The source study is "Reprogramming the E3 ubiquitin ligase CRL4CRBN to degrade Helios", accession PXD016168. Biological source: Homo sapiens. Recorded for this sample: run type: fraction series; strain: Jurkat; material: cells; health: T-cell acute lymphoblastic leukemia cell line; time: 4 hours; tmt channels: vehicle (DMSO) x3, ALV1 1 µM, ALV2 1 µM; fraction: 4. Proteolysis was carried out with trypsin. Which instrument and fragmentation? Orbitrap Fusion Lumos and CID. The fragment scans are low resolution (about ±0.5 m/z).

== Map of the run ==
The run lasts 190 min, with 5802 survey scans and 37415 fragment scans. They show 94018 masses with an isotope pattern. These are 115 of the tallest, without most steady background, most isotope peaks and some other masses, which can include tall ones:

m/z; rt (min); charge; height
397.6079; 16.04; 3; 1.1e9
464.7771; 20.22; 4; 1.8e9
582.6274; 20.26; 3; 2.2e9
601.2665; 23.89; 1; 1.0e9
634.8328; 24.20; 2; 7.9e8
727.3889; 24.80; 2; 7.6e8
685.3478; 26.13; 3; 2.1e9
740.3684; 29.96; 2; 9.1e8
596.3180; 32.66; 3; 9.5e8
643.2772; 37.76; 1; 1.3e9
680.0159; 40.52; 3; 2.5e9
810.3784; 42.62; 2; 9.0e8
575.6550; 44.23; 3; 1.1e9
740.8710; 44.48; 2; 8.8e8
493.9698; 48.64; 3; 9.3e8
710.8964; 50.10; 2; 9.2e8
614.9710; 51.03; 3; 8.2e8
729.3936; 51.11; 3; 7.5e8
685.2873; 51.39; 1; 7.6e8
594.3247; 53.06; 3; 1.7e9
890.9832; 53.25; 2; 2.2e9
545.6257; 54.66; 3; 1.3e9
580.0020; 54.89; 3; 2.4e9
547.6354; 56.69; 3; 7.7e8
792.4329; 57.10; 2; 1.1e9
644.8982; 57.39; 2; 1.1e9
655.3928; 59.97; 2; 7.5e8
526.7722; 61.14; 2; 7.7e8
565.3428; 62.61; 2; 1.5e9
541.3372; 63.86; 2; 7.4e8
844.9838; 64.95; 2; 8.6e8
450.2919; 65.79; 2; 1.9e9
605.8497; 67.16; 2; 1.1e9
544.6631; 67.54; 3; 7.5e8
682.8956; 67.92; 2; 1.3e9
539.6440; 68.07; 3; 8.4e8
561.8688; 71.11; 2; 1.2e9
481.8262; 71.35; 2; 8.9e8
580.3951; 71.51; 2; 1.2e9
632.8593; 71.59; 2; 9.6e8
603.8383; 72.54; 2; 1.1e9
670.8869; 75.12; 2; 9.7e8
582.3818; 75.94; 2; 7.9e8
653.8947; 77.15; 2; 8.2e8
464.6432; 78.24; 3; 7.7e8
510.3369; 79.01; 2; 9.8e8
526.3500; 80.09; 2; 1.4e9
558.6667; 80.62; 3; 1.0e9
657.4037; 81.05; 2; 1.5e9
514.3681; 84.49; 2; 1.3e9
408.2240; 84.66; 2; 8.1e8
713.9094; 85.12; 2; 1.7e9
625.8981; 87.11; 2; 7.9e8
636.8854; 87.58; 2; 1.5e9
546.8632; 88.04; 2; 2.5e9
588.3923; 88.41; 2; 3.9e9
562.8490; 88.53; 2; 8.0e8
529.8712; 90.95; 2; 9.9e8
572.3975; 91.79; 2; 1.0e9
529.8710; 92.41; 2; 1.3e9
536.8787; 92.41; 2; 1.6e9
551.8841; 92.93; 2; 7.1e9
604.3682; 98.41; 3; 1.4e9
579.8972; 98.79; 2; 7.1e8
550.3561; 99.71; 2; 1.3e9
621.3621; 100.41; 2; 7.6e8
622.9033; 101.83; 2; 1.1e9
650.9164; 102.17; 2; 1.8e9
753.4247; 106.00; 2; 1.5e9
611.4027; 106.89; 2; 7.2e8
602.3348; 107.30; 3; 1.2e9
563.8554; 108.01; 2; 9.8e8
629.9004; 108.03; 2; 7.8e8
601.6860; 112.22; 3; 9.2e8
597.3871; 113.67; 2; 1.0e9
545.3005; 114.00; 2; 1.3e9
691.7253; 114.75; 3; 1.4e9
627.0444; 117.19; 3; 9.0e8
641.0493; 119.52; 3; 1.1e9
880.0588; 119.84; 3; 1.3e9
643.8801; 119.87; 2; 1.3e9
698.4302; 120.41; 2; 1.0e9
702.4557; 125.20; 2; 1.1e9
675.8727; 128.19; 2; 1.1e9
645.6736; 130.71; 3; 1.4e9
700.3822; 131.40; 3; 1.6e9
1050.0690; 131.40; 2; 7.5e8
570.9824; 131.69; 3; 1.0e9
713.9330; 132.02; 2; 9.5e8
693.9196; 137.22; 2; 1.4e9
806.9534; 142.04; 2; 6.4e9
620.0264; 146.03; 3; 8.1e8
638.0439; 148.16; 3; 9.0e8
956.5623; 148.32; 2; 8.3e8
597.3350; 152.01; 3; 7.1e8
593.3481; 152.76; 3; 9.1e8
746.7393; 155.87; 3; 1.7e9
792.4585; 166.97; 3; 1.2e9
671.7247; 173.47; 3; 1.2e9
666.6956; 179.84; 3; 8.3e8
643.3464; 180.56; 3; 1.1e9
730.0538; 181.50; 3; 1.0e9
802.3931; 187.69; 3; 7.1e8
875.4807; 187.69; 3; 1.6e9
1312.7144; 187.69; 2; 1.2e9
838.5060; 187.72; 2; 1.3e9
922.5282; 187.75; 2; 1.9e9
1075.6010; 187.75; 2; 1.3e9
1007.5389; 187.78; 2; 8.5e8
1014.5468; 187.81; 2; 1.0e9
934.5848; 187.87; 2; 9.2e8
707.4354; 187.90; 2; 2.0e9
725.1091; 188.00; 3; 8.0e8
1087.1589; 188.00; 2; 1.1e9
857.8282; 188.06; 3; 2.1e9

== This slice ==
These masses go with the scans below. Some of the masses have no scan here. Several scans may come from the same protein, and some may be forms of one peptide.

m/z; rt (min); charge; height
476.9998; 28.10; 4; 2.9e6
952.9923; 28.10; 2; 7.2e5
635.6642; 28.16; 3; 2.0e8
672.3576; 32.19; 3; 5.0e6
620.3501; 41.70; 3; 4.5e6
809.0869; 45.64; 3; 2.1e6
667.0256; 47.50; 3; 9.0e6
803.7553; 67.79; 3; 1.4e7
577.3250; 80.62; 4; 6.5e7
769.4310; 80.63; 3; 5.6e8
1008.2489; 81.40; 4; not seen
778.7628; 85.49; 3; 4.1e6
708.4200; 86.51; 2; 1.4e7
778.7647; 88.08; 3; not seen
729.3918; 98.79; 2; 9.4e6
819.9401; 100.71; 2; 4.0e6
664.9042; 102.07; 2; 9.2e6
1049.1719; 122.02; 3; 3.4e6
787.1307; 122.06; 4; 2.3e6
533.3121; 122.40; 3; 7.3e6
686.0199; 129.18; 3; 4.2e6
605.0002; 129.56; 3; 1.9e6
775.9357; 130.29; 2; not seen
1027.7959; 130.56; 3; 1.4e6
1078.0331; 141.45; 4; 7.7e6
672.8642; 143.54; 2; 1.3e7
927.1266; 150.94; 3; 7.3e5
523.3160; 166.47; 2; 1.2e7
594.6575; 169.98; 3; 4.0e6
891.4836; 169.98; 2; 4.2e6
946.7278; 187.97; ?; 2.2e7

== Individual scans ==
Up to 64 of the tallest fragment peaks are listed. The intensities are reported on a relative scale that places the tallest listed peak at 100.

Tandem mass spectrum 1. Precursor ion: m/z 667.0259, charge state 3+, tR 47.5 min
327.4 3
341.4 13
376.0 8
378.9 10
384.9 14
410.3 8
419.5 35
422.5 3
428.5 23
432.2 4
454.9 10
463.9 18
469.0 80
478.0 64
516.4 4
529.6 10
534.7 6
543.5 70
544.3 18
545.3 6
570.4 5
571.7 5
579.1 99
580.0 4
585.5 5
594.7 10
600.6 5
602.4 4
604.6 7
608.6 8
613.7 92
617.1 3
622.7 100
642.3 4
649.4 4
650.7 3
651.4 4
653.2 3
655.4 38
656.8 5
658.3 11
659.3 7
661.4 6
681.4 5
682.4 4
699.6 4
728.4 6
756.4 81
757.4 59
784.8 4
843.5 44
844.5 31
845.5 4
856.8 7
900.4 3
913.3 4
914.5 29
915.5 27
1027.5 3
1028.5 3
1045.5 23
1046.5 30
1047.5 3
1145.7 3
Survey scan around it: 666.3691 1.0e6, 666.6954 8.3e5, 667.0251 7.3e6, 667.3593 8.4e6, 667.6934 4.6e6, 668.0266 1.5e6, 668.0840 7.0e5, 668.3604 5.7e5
Matched peaks:
- y_4, 432.2
- y_6, 602.4
- y_8, 756.4
- y_8++, 378.9
- y_9, 843.5
- y_9++, 422.5
- y_10, 914.5
- y_11, 1045.5
- b_4, 681.4
- b_4++, 341.4
- b_5++, 384.9
- b_6++, 428.5
- b_7++, 478.0
- b_8++, 543.5
- b_9++, 579.1
- b_10++, 622.7
- y_11-H2O, 1027.5
- a_3, 516.4
- y_9 isotope, 844.5
ID: [+229.1629]-SNIHSSVMASPGGLSAVR
Chance of being right: 0.99
From: Anillin (ANLN, Q9NQW6)

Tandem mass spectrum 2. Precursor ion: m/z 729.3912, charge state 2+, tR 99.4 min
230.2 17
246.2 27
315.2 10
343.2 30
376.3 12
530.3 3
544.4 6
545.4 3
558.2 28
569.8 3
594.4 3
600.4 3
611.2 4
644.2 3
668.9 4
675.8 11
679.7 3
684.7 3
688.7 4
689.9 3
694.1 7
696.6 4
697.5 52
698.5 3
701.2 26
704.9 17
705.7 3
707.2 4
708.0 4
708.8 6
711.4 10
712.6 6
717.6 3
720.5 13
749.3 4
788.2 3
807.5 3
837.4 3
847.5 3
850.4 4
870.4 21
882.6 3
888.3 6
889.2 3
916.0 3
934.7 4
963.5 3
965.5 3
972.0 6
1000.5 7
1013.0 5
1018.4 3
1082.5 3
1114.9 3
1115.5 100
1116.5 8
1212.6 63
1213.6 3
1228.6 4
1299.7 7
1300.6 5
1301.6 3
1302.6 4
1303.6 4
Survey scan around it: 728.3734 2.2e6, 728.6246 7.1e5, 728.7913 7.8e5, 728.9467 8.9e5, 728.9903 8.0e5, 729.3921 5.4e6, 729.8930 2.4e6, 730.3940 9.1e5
Matched peaks:
- y_2, 246.2
- y_6, 807.5
- y_8, 1018.4
- y_9, 1115.5
- y_9++, 558.2
- b_1, 343.2
- b_5, 837.4
- b_8, 1212.6
- a_1, 315.2
- p-H2O++, 720.5
- y_9 isotope, 1116.5
- b_8 isotope, 1213.6
ID: [+229.1629]-IPPNWYPDAR
Chance of being right: 0.98
From: ATP-dependent RNA helicase SUPV3L1, mitochondrial (SUPV3L1, Q8IYB8)

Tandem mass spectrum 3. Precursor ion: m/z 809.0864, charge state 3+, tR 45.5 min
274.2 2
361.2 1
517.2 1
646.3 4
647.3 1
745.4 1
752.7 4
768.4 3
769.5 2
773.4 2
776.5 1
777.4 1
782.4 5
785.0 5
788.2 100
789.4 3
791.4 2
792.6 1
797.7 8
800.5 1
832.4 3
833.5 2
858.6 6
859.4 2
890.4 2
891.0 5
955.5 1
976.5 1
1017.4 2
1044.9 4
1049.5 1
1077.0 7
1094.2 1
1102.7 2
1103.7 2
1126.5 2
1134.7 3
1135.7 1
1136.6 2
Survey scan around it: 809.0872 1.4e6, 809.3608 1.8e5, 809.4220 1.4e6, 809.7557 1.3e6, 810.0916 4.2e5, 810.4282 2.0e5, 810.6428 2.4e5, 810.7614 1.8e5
Matched peaks:
- y_5, 646.3
- y_7, 858.6
- y_11++, 797.7
- b_5, 832.4
- b_14++, 1077.0
- b_15++, 1126.5
- y_11-H2O++, 788.2
- y_5 isotope, 647.3
- b_5 isotope, 833.5
ID: [+229.1629]-VLQM[+15.9949]DQSYK[+229.1629]PDENEVR
Chance of being right: 0.65
From: Bifunctional purine biosynthesis protein ATIC (ATIC, P31939), if the peptide is right

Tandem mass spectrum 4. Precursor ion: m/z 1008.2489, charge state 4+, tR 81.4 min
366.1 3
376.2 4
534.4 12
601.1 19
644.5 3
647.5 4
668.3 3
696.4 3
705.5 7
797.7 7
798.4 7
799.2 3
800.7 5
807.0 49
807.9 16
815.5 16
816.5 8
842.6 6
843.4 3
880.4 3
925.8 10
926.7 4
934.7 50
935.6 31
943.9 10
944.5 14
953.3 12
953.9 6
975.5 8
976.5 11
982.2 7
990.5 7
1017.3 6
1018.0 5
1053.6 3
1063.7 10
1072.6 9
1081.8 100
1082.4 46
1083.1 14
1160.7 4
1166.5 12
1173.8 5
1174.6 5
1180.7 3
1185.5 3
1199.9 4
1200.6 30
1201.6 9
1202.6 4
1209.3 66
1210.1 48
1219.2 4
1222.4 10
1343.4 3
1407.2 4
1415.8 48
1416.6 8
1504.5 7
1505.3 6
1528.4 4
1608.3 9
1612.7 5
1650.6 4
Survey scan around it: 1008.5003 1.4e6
Matched peaks:
- y_1, 376.2
- y_3, 534.4
- y_4, 647.5
- y_6, 815.5
- y_7, 975.5
- y_10, 1200.6
- y_10++, 601.1
- y_11++, 644.5
- y_16, 1612.7
- y_16++, 807.0
- y_17++, 842.6
- y_19++, 934.7
- b_9, 1072.6
- b_12++, 705.5
- b_17++, 953.3
- b_19++, 1017.3
- b_20++, 1081.8
- b_22++, 1173.8
- b_23++, 1209.3
- b_27++, 1343.4
- y_19-H2O++ or y_19-NH3++, 925.8
- y_6 isotope, 816.5
- y_10 isotope, 1201.6
ID: [+229.1629]-AEPSAATQSHSISSSSFGAEPSAPGGGGSPGAC[+57.0215]PALGTK[+229.1629] selected as M+1
Chance of being right: 0.70
Runners-up: [+229.1629]-AEPSAATQ[+0.9840]SHSISSSSFGAEPSAPGGGGSPGAC[+57.0215]PALGTK[+229.1629], probability 0.15
A deamidated peptide is hard to tell from a heavier isotope of the unmodified one.
From: Isoform 3 of Reticulon-3 (RTN3, O95197-3) (or a close relative)

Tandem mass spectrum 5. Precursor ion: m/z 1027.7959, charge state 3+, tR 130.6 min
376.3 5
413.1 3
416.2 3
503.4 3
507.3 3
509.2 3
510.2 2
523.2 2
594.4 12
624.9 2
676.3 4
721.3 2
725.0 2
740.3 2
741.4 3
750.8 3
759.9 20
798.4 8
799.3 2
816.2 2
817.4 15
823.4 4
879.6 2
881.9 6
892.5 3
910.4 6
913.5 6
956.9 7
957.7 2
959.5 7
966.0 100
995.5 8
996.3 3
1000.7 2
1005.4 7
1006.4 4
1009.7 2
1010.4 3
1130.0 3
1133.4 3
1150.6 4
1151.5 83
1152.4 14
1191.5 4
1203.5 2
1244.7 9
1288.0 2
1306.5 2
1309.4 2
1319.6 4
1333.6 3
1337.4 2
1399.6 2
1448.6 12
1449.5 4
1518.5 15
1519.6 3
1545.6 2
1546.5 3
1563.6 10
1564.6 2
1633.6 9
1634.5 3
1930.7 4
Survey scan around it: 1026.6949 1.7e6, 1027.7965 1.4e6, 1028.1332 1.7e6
Matched peaks:
- y_1, 376.3
- y_2, 507.3
- y_3, 594.4
- y_4, 741.4
- y_5, 798.4
- y_6, 913.5
- y_8, 1191.5
- y_9, 1306.5
- y_11, 1518.5
- y_11++, 759.9
- y_12, 1633.6
- y_12++, 817.4
- y_13++, 881.9
- y_15, 1930.7
- y_15++, 966.0
- y_18++, 1130.0
- y_21++, 1333.6
- b_2, 416.2
- b_4, 676.3
- b_5, 823.4
- b_6, 910.4
- b_8, 1151.5
- b_10, 1319.6
- b_11, 1448.6
- b_11++, 725.0
- b_12, 1563.6
- b_20++, 1244.7
- b_21++, 1288.0
- y_7-H2O, 1010.4
- y_11-H2O++, 750.8
- y_15-H2O++, 956.9
- b_6-H2O, 892.5
- b_7-H2O, 1005.4
- a_7, 995.5
- y_5 isotope, 799.3
- b_7-H2O isotope, 1006.4
- b_8 isotope, 1152.4
- b_11 isotope, 1449.5
- y_11 isotope, 1519.6
- b_12 isotope, 1564.6
- y_12 isotope, 1634.5
ID: [+229.1629]-GEPYM[+15.9949]SIQPAEDPDDYDDGFSMK[+229.1629]
Chance of being right: 0.99
From: SWI/SNF-related matrix-associated actin-dependent regulator of chromatin subfamily E member 1 (SMARCE1, Q969G3)

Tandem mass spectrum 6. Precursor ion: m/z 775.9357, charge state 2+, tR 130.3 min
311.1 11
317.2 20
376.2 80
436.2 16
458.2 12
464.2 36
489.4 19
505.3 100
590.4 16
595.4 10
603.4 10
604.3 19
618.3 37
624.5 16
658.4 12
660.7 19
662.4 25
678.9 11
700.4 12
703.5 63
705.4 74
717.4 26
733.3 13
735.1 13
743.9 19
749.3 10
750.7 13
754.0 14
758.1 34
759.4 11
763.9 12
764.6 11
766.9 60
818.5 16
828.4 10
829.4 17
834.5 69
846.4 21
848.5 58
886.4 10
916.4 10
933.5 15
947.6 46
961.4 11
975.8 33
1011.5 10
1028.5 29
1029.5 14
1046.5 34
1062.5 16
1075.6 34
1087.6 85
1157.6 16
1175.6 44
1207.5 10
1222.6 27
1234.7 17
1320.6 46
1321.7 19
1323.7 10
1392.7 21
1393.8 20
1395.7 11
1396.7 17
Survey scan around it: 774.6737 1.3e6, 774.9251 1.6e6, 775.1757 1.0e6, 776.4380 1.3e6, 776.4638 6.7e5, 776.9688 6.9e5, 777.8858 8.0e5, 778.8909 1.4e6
Matched peaks:
- y_1, 376.2
- y_2, 505.3
- y_3, 618.3
- y_4, 705.4
- y_5, 834.5
- y_6, 947.6
- y_7, 1075.6
- y_8, 1222.6
- y_9, 1323.7
- y_9++, 662.4
- b_5, 604.3
- b_6, 717.4
- b_7, 846.4
- b_8, 933.5
- b_9, 1046.5
- b_10, 1175.6
- b_3-H2O, 311.1
- b_4-H2O, 458.2
- b_6-NH3, 700.4
- b_7-H2O, 828.4
- b_7-NH3, 829.4
- b_8-NH3, 916.4
- b_9-H2O, 1028.5
- b_10-H2O, 1157.6
- p-H2O++, 766.9
ID: NLTFQLESLEK[+229.1629]
Chance of being right: 0.99
From: Girdin (CCDC88A, Q3V6T2)

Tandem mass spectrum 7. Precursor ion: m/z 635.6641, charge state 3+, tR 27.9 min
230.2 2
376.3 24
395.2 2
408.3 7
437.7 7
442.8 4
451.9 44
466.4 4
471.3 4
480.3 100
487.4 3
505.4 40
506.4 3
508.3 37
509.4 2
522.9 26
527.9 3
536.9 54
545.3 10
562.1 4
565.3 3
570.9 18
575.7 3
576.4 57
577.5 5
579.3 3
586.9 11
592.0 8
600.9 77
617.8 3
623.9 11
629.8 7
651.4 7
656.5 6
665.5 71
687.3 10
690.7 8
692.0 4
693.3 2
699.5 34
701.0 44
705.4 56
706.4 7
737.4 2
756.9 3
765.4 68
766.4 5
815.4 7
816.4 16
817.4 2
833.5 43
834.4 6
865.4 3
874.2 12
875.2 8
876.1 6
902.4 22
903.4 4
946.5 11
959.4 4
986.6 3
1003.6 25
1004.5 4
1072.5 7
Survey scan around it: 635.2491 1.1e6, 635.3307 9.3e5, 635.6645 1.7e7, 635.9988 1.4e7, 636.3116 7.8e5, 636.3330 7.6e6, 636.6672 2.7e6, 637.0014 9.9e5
Matched peaks:
- y_1, 376.3
- y_2, 505.4
- y_3, 576.4
- y_4, 705.4
- y_5, 833.5
- y_6, 946.5
- y_7, 1003.6
- y_8++, 570.9
- y_11++, 699.5
- b_2, 508.3
- b_3, 579.3
- b_6, 902.4
- b_6++, 451.9
- b_7, 959.4
- b_8, 1072.5
- b_8++, 536.9
- b_9++, 600.9
- b_10++, 665.5
- b_11++, 701.0
- y_2-H2O, 487.4
- y_4-H2O, 687.3
- y_5-H2O, 815.4
- y_5-NH3, 816.4
- y_7-NH3, 986.6
- b_9-H2O++, 592.0
- a_5, 737.4
- a_2 or b_7++, 480.3
- b_5 or b_12++, 765.4
- y_2 isotope, 506.4
- b_2 isotope, 509.4
- y_3 isotope, 577.5
- y_4 isotope, 706.4
- y_5-NH3 isotope, 817.4
- y_5 isotope, 834.4
- b_6 isotope, 903.4
- y_7 isotope, 1004.5
ID: [+229.1629]-YDAGEHGLQEAEK[+229.1629]
Chance of being right: 0.99
From: Ubiquitin carboxyl-terminal hydrolase 7 (USP7, Q93009)

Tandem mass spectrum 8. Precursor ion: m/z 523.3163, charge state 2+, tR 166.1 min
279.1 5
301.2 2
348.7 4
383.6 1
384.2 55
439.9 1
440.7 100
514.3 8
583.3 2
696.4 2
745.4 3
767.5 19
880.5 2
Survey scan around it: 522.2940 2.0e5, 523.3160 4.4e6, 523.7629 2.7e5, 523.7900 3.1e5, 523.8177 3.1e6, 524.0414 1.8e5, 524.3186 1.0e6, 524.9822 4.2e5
Matched peaks:
- y_2, 279.1
- y_7, 745.4
- b_1, 301.2
- b_4, 583.3
- b_5, 696.4
- b_6, 767.5
- b_7, 880.5
- p-H2O++, 514.3
ID: [+229.1629]-APGQLALF
Chance of being right: 0.99
From: Bifunctional purine biosynthesis protein ATIC (ATIC, P31939)

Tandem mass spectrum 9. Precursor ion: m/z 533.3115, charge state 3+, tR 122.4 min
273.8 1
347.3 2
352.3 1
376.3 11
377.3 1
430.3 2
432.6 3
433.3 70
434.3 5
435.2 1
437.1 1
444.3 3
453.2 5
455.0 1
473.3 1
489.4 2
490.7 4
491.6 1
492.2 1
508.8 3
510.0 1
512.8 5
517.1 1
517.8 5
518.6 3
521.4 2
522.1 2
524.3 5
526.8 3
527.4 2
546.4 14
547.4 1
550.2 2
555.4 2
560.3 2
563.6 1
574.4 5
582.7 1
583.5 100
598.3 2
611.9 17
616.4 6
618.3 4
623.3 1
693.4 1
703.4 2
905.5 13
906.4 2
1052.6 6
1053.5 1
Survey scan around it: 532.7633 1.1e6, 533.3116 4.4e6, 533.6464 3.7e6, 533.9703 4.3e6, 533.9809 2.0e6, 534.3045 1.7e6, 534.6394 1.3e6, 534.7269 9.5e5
Matched peaks:
- y_1, 376.3
- y_2, 433.3
- y_3, 546.4
- b_2, 430.3
- b_4, 616.4
- b_5, 703.4
- b_7, 905.5
- b_7++, 453.2
- b_8, 1052.6
- b_8++, 526.8
- b_9++, 583.5
- b_10++, 611.9
- b_7-H2O++, 444.3
- b_8-H2O++, 517.8
- b_9-H2O++, 574.4
- a_3, 489.4
- y_1 isotope, 377.3
- y_2 isotope, 434.3
- y_3 isotope, 547.4
- b_7 isotope, 906.4
- b_8 isotope, 1053.5
ID: [+229.1629]-SLSVSSDFLGK[+229.1629]
Chance of being right: 0.99
From: Girdin (CCDC88A, Q3V6T2)

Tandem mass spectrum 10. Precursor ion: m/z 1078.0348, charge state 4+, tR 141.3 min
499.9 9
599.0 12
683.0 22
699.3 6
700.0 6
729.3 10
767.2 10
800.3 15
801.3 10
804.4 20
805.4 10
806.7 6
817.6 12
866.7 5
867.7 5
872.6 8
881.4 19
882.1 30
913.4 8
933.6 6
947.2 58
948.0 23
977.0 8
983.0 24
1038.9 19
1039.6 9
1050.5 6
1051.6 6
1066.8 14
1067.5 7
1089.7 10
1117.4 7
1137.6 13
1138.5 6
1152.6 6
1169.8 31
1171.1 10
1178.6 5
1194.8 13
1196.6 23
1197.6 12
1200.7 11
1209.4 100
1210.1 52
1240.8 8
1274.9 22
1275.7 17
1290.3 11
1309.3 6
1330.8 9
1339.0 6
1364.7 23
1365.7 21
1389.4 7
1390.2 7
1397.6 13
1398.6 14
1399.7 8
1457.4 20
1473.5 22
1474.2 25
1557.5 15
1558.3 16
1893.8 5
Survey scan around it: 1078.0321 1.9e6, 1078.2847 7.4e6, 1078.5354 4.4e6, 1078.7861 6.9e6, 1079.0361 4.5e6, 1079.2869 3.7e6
Matched peaks:
- y_5, 729.3
- y_6, 800.3
- y_7, 913.4
- y_8, 1050.5
- y_9, 1137.6
- y_11, 1397.6
- y_11++, 699.3
- y_21++, 1209.4
- y_22++, 1274.9
- y_23++, 1339.0
- y_24++, 1389.4
- y_26++, 1473.5
- y_28++, 1557.5
- b_5, 804.4
- b_7++, 499.9
- b_9, 1196.6
- b_9++, 599.0
- b_11, 1364.7
- b_11++, 683.0
- b_13++, 767.2
- b_14++, 817.6
- b_15++, 881.4
- b_16++, 947.2
- b_19++, 1089.7
- b_9-H2O, 1178.6
- a_8, 1067.5
- b_18++ or y_28+++, 1038.9
- b_5 isotope, 805.4
- y_9 isotope, 1138.5
- b_9 isotope, 1197.6
- b_11 isotope, 1365.7
- y_11 isotope, 1398.6
ID: [+229.1629]-RPSYAPPPTPAPATQMPSTPGFVGYNPYSHLAYNNYR
Chance of being right: 0.99
From: SWI/SNF-related matrix-associated actin-dependent regulator of chromatin subfamily E member 1 (SMARCE1, Q969G3)

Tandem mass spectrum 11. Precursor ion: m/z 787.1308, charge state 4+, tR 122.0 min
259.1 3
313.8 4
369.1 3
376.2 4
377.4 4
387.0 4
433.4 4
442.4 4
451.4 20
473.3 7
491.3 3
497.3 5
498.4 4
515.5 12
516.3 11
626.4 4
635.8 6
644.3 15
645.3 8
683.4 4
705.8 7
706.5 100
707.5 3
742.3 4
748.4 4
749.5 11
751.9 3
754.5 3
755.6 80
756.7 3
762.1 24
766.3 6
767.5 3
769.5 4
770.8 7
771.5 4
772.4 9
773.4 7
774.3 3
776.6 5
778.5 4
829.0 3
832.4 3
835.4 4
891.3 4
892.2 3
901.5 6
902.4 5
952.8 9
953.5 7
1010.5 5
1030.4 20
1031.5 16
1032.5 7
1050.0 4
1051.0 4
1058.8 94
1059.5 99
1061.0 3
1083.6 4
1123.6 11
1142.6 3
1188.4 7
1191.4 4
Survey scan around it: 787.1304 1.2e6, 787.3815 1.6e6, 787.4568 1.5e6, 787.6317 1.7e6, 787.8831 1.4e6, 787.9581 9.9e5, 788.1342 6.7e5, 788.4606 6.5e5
Matched peaks:
- y_2, 491.3
- y_4, 766.3
- y_14++, 952.8
- y_16++, 1058.8
- b_4, 644.3
- b_5, 772.4
- b_6, 901.5
- b_6++, 451.4
- b_7, 1030.4
- b_11++, 705.8
- b_17++, 1059.5
- y_2-H2O, 473.3
- y_4-H2O, 748.4
- b_3-H2O, 497.3
- b_4-H2O, 626.4
- y_4-NH3 or y_17+++, 749.5
- b_4 isotope, 645.3
- y_4 isotope, 767.5
- b_7 isotope, 1031.5
ID: [+229.1629]-SPTEQEEPDPANLEVDHDFFQDK[+229.1629]
Chance of being right: 0.99
From: FAD-dependent oxidoreductase domain-containing protein 1 (FOXRED1, Q96CU9)

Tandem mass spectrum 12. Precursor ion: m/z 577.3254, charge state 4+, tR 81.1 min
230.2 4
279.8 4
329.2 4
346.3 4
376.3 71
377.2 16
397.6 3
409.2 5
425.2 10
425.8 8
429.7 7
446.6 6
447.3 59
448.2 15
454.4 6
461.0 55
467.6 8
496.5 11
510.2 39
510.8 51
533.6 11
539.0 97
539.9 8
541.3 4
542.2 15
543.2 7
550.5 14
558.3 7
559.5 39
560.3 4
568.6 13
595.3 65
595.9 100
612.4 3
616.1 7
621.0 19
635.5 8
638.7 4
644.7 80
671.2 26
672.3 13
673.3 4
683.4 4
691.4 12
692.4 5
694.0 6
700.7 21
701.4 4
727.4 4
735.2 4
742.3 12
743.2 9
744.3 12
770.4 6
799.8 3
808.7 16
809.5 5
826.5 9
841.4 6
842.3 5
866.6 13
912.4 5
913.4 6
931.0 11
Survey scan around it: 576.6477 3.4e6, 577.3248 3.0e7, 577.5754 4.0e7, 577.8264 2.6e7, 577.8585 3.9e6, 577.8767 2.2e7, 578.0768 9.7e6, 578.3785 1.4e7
Matched peaks:
- y_1, 376.3
- y_2, 447.3
- y_4, 691.4
- y_8++, 559.5
- y_10++, 644.7
- y_11++, 694.0
- b_7++, 425.2
- b_8++, 461.0
- b_9++, 510.2
- b_10++, 539.0
- b_11++, 595.3
- b_13++, 700.7
- b_14++, 744.3
- b_15++, 808.7
- y_3-H2O, 558.3
- y_1 isotope, 377.2
- y_4 isotope, 692.4
ID: [+229.1629]-HVSPAGAAVGIPLSEDEAK[+229.1629]
Chance of being right: 0.99
From: Bifunctional purine biosynthesis protein ATIC (ATIC, P31939)

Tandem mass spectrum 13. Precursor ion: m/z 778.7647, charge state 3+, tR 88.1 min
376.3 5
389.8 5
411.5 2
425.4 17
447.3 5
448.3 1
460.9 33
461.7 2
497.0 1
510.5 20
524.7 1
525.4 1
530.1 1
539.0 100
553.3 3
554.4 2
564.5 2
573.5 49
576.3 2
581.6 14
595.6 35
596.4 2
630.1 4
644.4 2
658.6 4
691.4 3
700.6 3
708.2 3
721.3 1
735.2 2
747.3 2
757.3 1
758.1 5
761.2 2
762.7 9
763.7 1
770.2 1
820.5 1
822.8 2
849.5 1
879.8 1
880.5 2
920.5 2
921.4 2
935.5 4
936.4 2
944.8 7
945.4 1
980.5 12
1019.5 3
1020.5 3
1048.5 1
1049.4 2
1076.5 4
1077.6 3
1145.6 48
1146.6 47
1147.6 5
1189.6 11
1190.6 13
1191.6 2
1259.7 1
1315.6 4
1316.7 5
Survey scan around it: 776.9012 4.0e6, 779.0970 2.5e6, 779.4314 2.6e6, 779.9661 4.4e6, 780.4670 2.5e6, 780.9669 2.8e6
Relative to scan 12, this peptide measures about 28.00 Da heavier. The peaks in common include that scan's b_8++, b_9++, b_10++, b_11++, b_13++, y_1, y_2 and y_4. Moved by the same mass, divided by the ion's charge: that scan's b_14++ to 758.1, y_8++ to 573.5, y_10++ to 658.6.
Matched peaks:
- y_1, 376.3
- y_2, 447.3
- y_4, 691.4
- y_8, 1145.6
- y_8++, 573.5
- y_10, 1315.6
- y_10++, 658.6
- b_3, 553.3
- b_6++, 389.8
- b_7++, 425.4
- b_8, 920.5
- b_8++, 460.9
- b_9, 1019.5
- b_9++, 510.5
- b_10, 1076.5
- b_10++, 539.0
- b_11, 1189.6
- b_11++, 595.6
- b_13++, 700.6
- b_14++, 758.1
- b_18++, 980.5
- b_10 isotope, 1077.6
ID: [+229.1629]-HVSPAGAAVGIPLS[+27.9949]EDEAK[+229.1629]
Chance of being right: 0.90
From: Bifunctional purine biosynthesis protein ATIC (ATIC, P31939)

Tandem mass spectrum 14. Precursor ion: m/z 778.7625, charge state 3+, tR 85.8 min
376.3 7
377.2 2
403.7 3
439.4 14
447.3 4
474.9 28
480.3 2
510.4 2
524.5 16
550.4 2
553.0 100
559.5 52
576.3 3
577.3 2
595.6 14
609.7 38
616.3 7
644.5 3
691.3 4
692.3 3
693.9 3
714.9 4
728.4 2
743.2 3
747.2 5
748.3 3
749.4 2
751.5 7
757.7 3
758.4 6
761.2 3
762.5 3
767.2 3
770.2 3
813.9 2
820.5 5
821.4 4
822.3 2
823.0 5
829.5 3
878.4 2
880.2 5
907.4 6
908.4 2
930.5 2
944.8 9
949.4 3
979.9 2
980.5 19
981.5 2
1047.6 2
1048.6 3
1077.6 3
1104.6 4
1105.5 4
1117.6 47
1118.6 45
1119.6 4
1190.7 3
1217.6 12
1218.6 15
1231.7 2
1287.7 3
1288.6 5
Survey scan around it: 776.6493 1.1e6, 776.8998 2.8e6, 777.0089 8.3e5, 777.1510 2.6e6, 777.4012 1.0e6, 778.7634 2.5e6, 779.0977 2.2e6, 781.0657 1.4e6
The same precursor as scan 13, but 2 min earlier. A modification may sit on another residue here, which would move the fragments between the two sites. Recurring here: that scan's y_1, y_2 and y_4.
Matched peaks:
- y_1, 376.3
- y_2, 447.3
- y_3, 576.3
- y_4, 691.3
- y_5, 820.5
- y_6, 907.4
- y_8, 1117.6
- y_8++, 559.5
- y_10, 1287.7
- y_10++, 644.5
- y_11++, 693.9
- b_6++, 403.7
- b_7++, 439.4
- b_8++, 474.9
- b_9, 1047.6
- b_9++, 524.5
- b_10, 1104.6
- b_10++, 553.0
- b_11, 1217.6
- b_11++, 609.7
- b_17++, 944.8
- y_1 isotope, 377.2
- y_3 isotope, 577.3
- y_4 isotope, 692.3
- y_6 isotope, 908.4
ID: [+229.1629]-HVS[+27.9949]PAGAAVGIPLSEDEAK[+229.1629]
Chance of being right: 0.85
From: Bifunctional purine biosynthesis protein ATIC (ATIC, P31939)

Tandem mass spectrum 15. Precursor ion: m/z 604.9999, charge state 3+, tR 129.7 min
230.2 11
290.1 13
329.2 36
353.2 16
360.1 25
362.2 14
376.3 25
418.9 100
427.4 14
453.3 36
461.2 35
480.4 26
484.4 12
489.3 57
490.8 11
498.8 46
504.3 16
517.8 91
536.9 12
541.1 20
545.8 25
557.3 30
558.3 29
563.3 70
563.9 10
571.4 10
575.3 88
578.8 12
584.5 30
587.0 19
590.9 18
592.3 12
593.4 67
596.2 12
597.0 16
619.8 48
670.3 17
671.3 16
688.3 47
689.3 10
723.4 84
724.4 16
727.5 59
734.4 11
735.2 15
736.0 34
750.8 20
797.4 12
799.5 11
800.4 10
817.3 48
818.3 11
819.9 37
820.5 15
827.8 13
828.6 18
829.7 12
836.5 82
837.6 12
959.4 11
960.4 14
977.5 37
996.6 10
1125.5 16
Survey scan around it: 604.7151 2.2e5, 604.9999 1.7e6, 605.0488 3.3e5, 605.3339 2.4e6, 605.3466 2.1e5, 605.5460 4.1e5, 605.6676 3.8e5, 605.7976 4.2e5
Matched peaks:
- y_3, 360.1
- y_4, 461.2
- y_5, 575.3
- y_6, 688.3
- y_7, 817.3
- y_8, 977.5
- y_8++, 489.3
- y_9++, 545.8
- b_1, 329.2
- b_5, 723.4
- b_6, 836.5
- b_7, 996.6
- b_7++, 498.8
- b_8, 1125.5
- b_8++, 563.3
- b_9++, 619.8
- b_11++, 727.5
- b_13++, 819.9
- y_8-H2O, 959.4
- y_8-NH3, 960.4
- y_9-H2O++, 536.9
- b_4-H2O, 592.3
- y_6 isotope, 689.3
- b_5 isotope, 724.4
- y_7 isotope, 818.3
- b_6 isotope, 837.6
ID: [+229.1629]-VPPSLLC[+57.0215]EINTNAR
Chance of being right: 0.99
From: p21-activated protein kinase-interacting protein 1 (PAK1IP1, Q9NWT1)

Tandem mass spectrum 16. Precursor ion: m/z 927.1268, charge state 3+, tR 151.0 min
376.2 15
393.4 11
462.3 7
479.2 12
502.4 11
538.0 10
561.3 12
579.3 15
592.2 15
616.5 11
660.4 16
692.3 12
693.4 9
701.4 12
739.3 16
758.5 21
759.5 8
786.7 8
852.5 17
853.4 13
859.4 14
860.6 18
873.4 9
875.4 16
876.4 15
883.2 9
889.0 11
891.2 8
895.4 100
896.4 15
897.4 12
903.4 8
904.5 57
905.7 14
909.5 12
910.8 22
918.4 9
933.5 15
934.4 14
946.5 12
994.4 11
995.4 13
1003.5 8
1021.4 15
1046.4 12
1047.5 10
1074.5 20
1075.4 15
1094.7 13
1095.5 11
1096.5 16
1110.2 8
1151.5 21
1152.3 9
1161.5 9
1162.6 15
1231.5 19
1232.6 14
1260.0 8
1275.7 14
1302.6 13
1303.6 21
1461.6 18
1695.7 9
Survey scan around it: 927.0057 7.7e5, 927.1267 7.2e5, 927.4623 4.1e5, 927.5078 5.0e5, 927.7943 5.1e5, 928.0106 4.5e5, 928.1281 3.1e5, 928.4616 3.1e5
Matched peaks:
- y_4, 479.2
- y_5, 592.2
- y_6, 739.3
- y_7, 876.4
- y_8, 933.5
- y_9, 1046.4
- y_11, 1231.5
- y_12, 1302.6
- y_13++, 701.4
- y_17++, 889.0
- y_23++, 1110.2
- b_2, 462.3
- b_3, 561.3
- b_4, 660.4
- b_7, 875.4
- b_8, 946.5
- b_9, 1003.5
- b_9++, 502.4
- b_10, 1074.5
- b_21++, 1094.7
- b_24++, 1260.0
- b_25++, 1303.6
- y_13-H2O++, 692.3
- b_10 isotope, 1075.4
- y_11 isotope, 1232.6
ID: [+229.1629]-TMVVSGAAGAC[+57.0215]GSVAGQIGHFLGC[+57.0215]SR
Chance of being right: 0.99
From: Prostaglandin reductase 2 (PTGR2, Q8N8N7)

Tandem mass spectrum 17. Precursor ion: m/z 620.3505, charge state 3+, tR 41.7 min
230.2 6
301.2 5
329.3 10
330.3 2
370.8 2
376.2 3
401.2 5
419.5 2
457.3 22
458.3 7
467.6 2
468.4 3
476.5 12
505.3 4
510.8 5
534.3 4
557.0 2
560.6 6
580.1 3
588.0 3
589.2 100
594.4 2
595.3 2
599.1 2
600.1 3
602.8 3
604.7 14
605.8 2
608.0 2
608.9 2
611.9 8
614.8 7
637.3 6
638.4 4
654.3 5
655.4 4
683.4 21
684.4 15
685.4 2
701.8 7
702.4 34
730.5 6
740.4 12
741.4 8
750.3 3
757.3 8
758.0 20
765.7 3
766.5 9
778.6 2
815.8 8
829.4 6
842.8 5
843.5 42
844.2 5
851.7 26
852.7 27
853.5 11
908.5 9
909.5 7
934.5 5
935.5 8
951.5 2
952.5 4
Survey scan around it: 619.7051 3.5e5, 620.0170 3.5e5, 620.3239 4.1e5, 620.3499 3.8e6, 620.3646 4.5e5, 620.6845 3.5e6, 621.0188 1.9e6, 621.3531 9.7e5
Matched peaks:
- y_3, 401.2
- y_5, 654.3
- y_8, 951.5
- y_8++, 476.5
- y_11++, 589.2
- b_1, 329.3
- b_2, 457.3
- b_4, 683.4
- b_5, 740.4
- b_7, 908.5
- b_13++, 778.6
- b_14++, 843.5
- y_5-NH3, 637.3
- a_1, 301.2
- b_2 isotope, 458.3
ID: [+229.1629]-VQPEGPAPSLPRPER
Chance of being right: 0.99
From: Cyclic AMP-dependent transcription factor ATF-6 beta (ATF6B, Q99941)

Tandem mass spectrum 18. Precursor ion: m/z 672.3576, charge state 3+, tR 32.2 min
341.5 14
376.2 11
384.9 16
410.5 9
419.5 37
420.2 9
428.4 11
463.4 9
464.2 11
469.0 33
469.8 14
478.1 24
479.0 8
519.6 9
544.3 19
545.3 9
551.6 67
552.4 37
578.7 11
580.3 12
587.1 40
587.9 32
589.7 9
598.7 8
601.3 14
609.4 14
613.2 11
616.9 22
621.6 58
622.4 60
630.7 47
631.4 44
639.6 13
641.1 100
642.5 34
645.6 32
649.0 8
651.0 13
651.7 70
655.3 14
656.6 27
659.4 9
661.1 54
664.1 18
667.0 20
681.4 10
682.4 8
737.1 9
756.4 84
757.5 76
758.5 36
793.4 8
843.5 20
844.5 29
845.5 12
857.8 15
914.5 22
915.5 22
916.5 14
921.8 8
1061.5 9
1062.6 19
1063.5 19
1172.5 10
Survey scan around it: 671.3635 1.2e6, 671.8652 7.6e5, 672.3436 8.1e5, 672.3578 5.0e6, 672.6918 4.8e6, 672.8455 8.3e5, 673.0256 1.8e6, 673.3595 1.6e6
Relative to scan 1, the neutral mass is about 16.00 Da heavier. Shared peaks include scan 1's b_4, b_4++, b_5++, b_6++, b_7++, y_8, y_9 and y_10. Moved by the same mass, divided by the ion's charge: that scan's b_8++ to 551.6, b_9++ to 587.1, b_10++ to 630.7, y_11 to 1061.5.
Matched peaks:
- y_7, 659.4
- y_8, 756.4
- y_9, 843.5
- y_10, 914.5
- y_11, 1061.5
- b_3, 544.3
- b_4, 681.4
- b_4++, 341.5
- b_5++, 384.9
- b_6++, 428.4
- b_7++, 478.1
- b_8++, 551.6
- b_9, 1172.5
- b_9++, 587.1
- b_10++, 630.7
ID: [+229.1629]-SNIHSSVM[+15.9949]ASPGGLSAVR
Chance of being right: 0.99
From: Anillin (ANLN, Q9NQW6)

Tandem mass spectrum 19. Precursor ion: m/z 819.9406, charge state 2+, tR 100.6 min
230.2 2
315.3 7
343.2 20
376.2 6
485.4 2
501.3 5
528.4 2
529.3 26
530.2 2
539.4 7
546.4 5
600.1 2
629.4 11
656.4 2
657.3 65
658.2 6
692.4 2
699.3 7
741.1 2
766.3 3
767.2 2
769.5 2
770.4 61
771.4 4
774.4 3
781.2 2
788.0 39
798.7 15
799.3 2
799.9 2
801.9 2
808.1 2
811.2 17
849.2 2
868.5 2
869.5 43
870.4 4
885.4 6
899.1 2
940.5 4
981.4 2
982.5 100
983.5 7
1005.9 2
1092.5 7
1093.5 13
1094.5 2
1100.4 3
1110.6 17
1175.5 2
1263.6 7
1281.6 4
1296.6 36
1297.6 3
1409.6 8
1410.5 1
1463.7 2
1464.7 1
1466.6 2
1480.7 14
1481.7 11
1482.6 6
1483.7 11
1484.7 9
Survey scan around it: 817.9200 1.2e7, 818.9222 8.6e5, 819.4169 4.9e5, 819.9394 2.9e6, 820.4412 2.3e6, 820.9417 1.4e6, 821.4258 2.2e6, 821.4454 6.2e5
Matched peaks:
- y_1, 376.2
- y_2, 539.4
- y_3, 699.3
- y_4, 770.4
- y_5, 885.4
- y_6, 982.5
- y_7, 1110.6
- y_8, 1296.6
- b_1, 343.2
- b_2, 529.3
- b_3, 657.3
- b_5, 869.5
- b_6, 940.5
- b_7, 1100.4
- b_8, 1263.6
- y_7-H2O, 1092.5
- y_7-NH3, 1093.5
- a_1, 315.3
- a_2, 501.3
- a_3, 629.4
- p-H2O++, 811.2
- b_2 isotope, 530.2
- b_3 isotope, 658.2
- y_4 isotope, 771.4
- b_5 isotope, 870.4
- y_6 isotope, 983.5
- y_7-NH3 isotope, 1094.5
- y_8 isotope, 1297.6
ID: [+229.1629]-LWQPDAC[+57.0215]YK[+229.1629]
Chance of being right: 0.99
From: Anillin (ANLN, Q9NQW6)

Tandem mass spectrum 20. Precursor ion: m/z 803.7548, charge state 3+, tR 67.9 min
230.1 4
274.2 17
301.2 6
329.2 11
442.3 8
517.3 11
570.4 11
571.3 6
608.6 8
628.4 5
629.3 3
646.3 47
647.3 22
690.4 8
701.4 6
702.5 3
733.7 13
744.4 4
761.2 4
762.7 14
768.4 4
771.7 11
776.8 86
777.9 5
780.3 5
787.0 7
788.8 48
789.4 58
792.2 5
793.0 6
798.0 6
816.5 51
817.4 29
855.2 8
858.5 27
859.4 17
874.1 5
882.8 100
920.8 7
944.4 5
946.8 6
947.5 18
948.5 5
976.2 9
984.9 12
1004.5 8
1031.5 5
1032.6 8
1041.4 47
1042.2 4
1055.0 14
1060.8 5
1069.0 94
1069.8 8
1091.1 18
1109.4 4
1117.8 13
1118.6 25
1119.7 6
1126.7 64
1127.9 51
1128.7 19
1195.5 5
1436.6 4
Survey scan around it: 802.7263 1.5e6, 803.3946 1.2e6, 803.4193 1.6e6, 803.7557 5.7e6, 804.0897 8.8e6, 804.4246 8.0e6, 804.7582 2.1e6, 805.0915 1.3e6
Matched peaks:
- y_2, 274.2
- y_4, 517.3
- y_5, 646.3
- y_6, 761.2
- y_7, 858.5
- y_9++, 690.4
- y_10++, 733.7
- y_14++, 984.9
- y_15++, 1041.4
- b_1, 329.2
- b_2, 442.3
- b_3, 570.4
- b_4, 701.4
- b_5, 816.5
- b_6, 944.4
- b_7, 1031.5
- b_9++, 776.8
- b_11++, 882.8
- b_12++, 947.5
- b_13++, 1004.5
- b_14++, 1069.0
- y_6-NH3, 744.4
- a_1, 301.2
- y_5 isotope, 647.3
- b_5 isotope, 817.4
- y_7 isotope, 859.4
ID: [+229.1629]-VLQMDQSYK[+229.1629]PDENEVR
Chance of being right: 0.99
From: Bifunctional purine biosynthesis protein ATIC (ATIC, P31939)

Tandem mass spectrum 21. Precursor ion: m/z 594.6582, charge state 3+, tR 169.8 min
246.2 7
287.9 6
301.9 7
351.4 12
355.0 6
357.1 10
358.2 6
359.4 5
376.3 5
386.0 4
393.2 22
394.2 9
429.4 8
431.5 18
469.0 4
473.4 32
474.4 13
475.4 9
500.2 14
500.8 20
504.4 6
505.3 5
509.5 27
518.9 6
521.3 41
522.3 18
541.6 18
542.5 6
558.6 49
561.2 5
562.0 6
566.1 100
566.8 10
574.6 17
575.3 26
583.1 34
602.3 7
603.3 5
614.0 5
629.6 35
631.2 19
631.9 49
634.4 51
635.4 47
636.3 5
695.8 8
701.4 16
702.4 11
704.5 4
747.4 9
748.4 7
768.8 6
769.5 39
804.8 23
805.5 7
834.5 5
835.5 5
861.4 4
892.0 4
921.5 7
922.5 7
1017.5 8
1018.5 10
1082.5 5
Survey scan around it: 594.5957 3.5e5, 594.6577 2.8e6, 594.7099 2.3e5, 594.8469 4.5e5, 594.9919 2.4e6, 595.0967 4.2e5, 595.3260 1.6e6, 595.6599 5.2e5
Matched peaks:
- y_2, 246.2
- y_3, 393.2
- y_4, 521.3
- y_5, 634.4
- y_6, 747.4
- y_7, 834.5
- y_8, 921.5
- y_9++, 541.6
- b_3, 602.3
- b_4, 701.4
- b_4++, 351.4
- b_5, 861.4
- b_5++, 431.5
- b_9++, 631.2
- b_10++, 695.8
- b_12++, 804.8
- b_7-H2O, 1017.5
- b_7-H2O++, 509.5
- b_8-H2O++, 566.1
- y_4 isotope, 522.3
ID: [+229.1629]-QPFVC[+57.0215]SSLLQFAR
Chance of being right: 0.99
From: ATP-dependent RNA helicase SUPV3L1, mitochondrial (SUPV3L1, Q8IYB8)

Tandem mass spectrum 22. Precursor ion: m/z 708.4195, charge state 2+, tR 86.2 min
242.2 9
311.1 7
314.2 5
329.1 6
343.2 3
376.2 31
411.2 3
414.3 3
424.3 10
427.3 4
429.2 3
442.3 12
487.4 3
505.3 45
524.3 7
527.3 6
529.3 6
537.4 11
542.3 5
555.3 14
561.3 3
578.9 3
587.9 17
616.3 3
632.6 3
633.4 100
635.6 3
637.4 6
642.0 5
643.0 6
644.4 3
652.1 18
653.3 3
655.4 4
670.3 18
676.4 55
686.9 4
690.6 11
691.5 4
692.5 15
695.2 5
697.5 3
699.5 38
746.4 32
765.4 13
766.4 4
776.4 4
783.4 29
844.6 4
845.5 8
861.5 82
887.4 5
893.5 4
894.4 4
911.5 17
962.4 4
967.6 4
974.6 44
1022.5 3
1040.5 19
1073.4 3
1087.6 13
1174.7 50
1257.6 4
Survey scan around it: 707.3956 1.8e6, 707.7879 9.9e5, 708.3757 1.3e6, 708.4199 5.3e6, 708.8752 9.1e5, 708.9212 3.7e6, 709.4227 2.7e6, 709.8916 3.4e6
Matched peaks:
- y_1, 376.2
- y_2, 505.3
- y_3, 633.4
- y_4, 746.4
- y_5, 861.5
- y_6, 974.6
- y_7, 1087.6
- y_8, 1174.7
- y_8++, 587.9
- y_9++, 652.1
- b_2, 242.2
- b_3, 329.1
- b_4, 442.3
- b_5, 555.3
- b_6, 670.3
- b_7, 783.4
- b_8, 911.5
- b_9, 1040.5
- y_3-NH3, 616.3
- b_3-H2O, 311.1
- b_4-H2O, 424.3
- b_5-H2O, 537.4
- b_7-H2O, 765.4
- b_8-H2O, 893.5
- b_8-NH3, 894.4
- b_9-H2O, 1022.5
- a_4, 414.3
- a_5, 527.3
- p-H2O++, 699.5
ID: IQSLLDIQEK[+229.1629]
Chance of being right: 0.99
From: Ubiquitin carboxyl-terminal hydrolase 7 (USP7, Q93009)

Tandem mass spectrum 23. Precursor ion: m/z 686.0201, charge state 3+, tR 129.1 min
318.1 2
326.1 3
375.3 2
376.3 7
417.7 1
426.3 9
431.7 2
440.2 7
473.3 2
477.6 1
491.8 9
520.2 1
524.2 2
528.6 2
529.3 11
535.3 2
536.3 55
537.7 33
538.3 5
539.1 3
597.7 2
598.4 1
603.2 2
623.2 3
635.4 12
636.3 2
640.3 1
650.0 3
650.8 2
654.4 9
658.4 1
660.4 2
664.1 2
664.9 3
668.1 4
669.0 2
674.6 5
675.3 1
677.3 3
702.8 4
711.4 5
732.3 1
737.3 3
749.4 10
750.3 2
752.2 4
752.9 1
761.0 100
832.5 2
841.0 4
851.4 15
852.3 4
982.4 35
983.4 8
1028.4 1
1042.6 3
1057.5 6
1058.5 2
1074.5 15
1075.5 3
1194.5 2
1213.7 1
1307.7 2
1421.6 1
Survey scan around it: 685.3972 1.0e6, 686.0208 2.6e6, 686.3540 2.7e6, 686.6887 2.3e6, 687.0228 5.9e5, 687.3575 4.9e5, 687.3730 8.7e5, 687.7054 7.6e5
Matched peaks:
- y_1, 376.3
- y_2, 536.3
- y_3, 635.4
- y_4, 749.4
- y_4++, 375.3
- y_7, 1074.5
- y_7++, 537.7
- y_8++, 603.2
- y_9++, 660.4
- b_3, 623.2
- b_4, 737.3
- b_5, 851.4
- b_5++, 426.3
- b_6, 982.4
- b_6++, 491.8
- b_9++, 654.4
- b_10++, 711.4
- b_11++, 761.0
- b_12++, 841.0
- y_7-NH3, 1057.5
- y_3 isotope, 636.3
- y_4 isotope, 750.3
- b_5 isotope, 852.3
- b_6 isotope, 983.4
- y_7-NH3 isotope, 1058.5
- y_7 isotope, 1075.5
ID: [+229.1629]-MYVNNMPDLNVC[+57.0215]K[+229.1629]
Chance of being right: 0.99
From: BMP-2-inducible protein kinase (BMP2K, Q9NSY1)

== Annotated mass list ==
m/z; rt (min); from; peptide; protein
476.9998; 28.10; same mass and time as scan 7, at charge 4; [+229.1629]-YDAGEHGLQEAEK[+229.1629]; USP7
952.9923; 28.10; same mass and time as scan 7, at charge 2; [+229.1629]-YDAGEHGLQEAEK[+229.1629]; USP7
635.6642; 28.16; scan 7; [+229.1629]-YDAGEHGLQEAEK[+229.1629]; USP7
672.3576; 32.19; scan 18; [+229.1629]-SNIHSSVM[+15.9949]ASPGGLSAVR; ANLN
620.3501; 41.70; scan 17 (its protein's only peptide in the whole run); [+229.1629]-VQPEGPAPSLPRPER; ATF6B (rests on one peptide)
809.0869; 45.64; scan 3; [+229.1629]-VLQM[+15.9949]DQSYK[+229.1629]PDENEVR (uncertain); ATIC, if the peptide is right
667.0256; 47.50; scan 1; [+229.1629]-SNIHSSVMASPGGLSAVR; ANLN
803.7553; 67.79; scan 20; [+229.1629]-VLQMDQSYK[+229.1629]PDENEVR; ATIC
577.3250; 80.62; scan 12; [+229.1629]-HVSPAGAAVGIPLSEDEAK[+229.1629]; ATIC
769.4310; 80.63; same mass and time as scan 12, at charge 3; [+229.1629]-HVSPAGAAVGIPLSEDEAK[+229.1629]; ATIC
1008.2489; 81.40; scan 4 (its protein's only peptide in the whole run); [+229.1629]-AEPSAATQSHSISSSSFGAEPSAPGGGGSPGAC[+57.0215]PALGTK[+229.1629] selected as M+1 (uncertain); RTN3 (or a close relative) (rests on one peptide)
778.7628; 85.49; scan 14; [+229.1629]-HVS[+27.9949]PAGAAVGIPLSEDEAK[+229.1629]; ATIC
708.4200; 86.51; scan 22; IQSLLDIQEK[+229.1629]; USP7
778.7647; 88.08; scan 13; [+229.1629]-HVSPAGAAVGIPLS[+27.9949]EDEAK[+229.1629]; ATIC
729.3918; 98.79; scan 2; [+229.1629]-IPPNWYPDAR; SUPV3L1
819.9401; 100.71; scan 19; [+229.1629]-LWQPDAC[+57.0215]YK[+229.1629]; ANLN
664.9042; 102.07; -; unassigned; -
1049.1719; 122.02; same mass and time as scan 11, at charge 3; [+229.1629]-SPTEQEEPDPANLEVDHDFFQDK[+229.1629]; FOXRED1
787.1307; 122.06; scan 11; [+229.1629]-SPTEQEEPDPANLEVDHDFFQDK[+229.1629]; FOXRED1
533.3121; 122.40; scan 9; [+229.1629]-SLSVSSDFLGK[+229.1629]; CCDC88A
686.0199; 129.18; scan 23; [+229.1629]-MYVNNMPDLNVC[+57.0215]K[+229.1629]; BMP2K
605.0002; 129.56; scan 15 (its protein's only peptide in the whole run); [+229.1629]-VPPSLLC[+57.0215]EINTNAR; PAK1IP1 (rests on one peptide)
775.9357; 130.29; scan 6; NLTFQLESLEK[+229.1629]; CCDC88A
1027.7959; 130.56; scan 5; [+229.1629]-GEPYM[+15.9949]SIQPAEDPDDYDDGFSMK[+229.1629]; SMARCE1
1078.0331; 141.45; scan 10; [+229.1629]-RPSYAPPPTPAPATQMPSTPGFVGYNPYSHLAYNNYR; SMARCE1
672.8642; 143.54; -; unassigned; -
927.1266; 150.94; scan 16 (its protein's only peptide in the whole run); [+229.1629]-TMVVSGAAGAC[+57.0215]GSVAGQIGHFLGC[+57.0215]SR; PTGR2 (rests on one peptide)
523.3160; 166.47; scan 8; [+229.1629]-APGQLALF; ATIC
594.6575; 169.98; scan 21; [+229.1629]-QPFVC[+57.0215]SSLLQFAR; SUPV3L1
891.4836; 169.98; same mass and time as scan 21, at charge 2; [+229.1629]-QPFVC[+57.0215]SSLLQFAR; SUPV3L1
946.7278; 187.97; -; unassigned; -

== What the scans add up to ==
- Scans 1, 18 and 19: 2 peptides of Anillin (ANLN, Q9NQW6). These scans cover residues 918-935 and 1111-1119 of its 1124 residues.
- Scans 2 and 21: 2 peptides of ATP-dependent RNA helicase SUPV3L1, mitochondrial (SUPV3L1, Q8IYB8). These scans cover residues 187-196 and 583-595 of its 786 residues.
- Scans 5 and 10: 2 peptides of SWI/SNF-related matrix-associated actin-dependent regulator of chromatin subfamily E member 1 (SMARCE1, Q969G3). These scans cover residues 4-40 and 167-189 of its 411 residues.
- Scans 6 and 9: 2 peptides of Girdin (CCDC88A, Q3V6T2). These scans cover residues 684-694 and 1713-1723 of its 1871 residues.
- Scans 7 and 22: 2 peptides of Ubiquitin carboxyl-terminal hydrolase 7 (USP7, Q93009). These scans cover residues 379-391 and 1024-1033 of its 1102 residues.
- Scans 8, 12, 13, 14 and 20: 3 peptides of Bifunctional purine biosynthesis protein ATIC (ATIC, P31939). These scans cover residues 2-9, 267-285 and 364-379 of its 592 residues. Scan 3 may belong here too.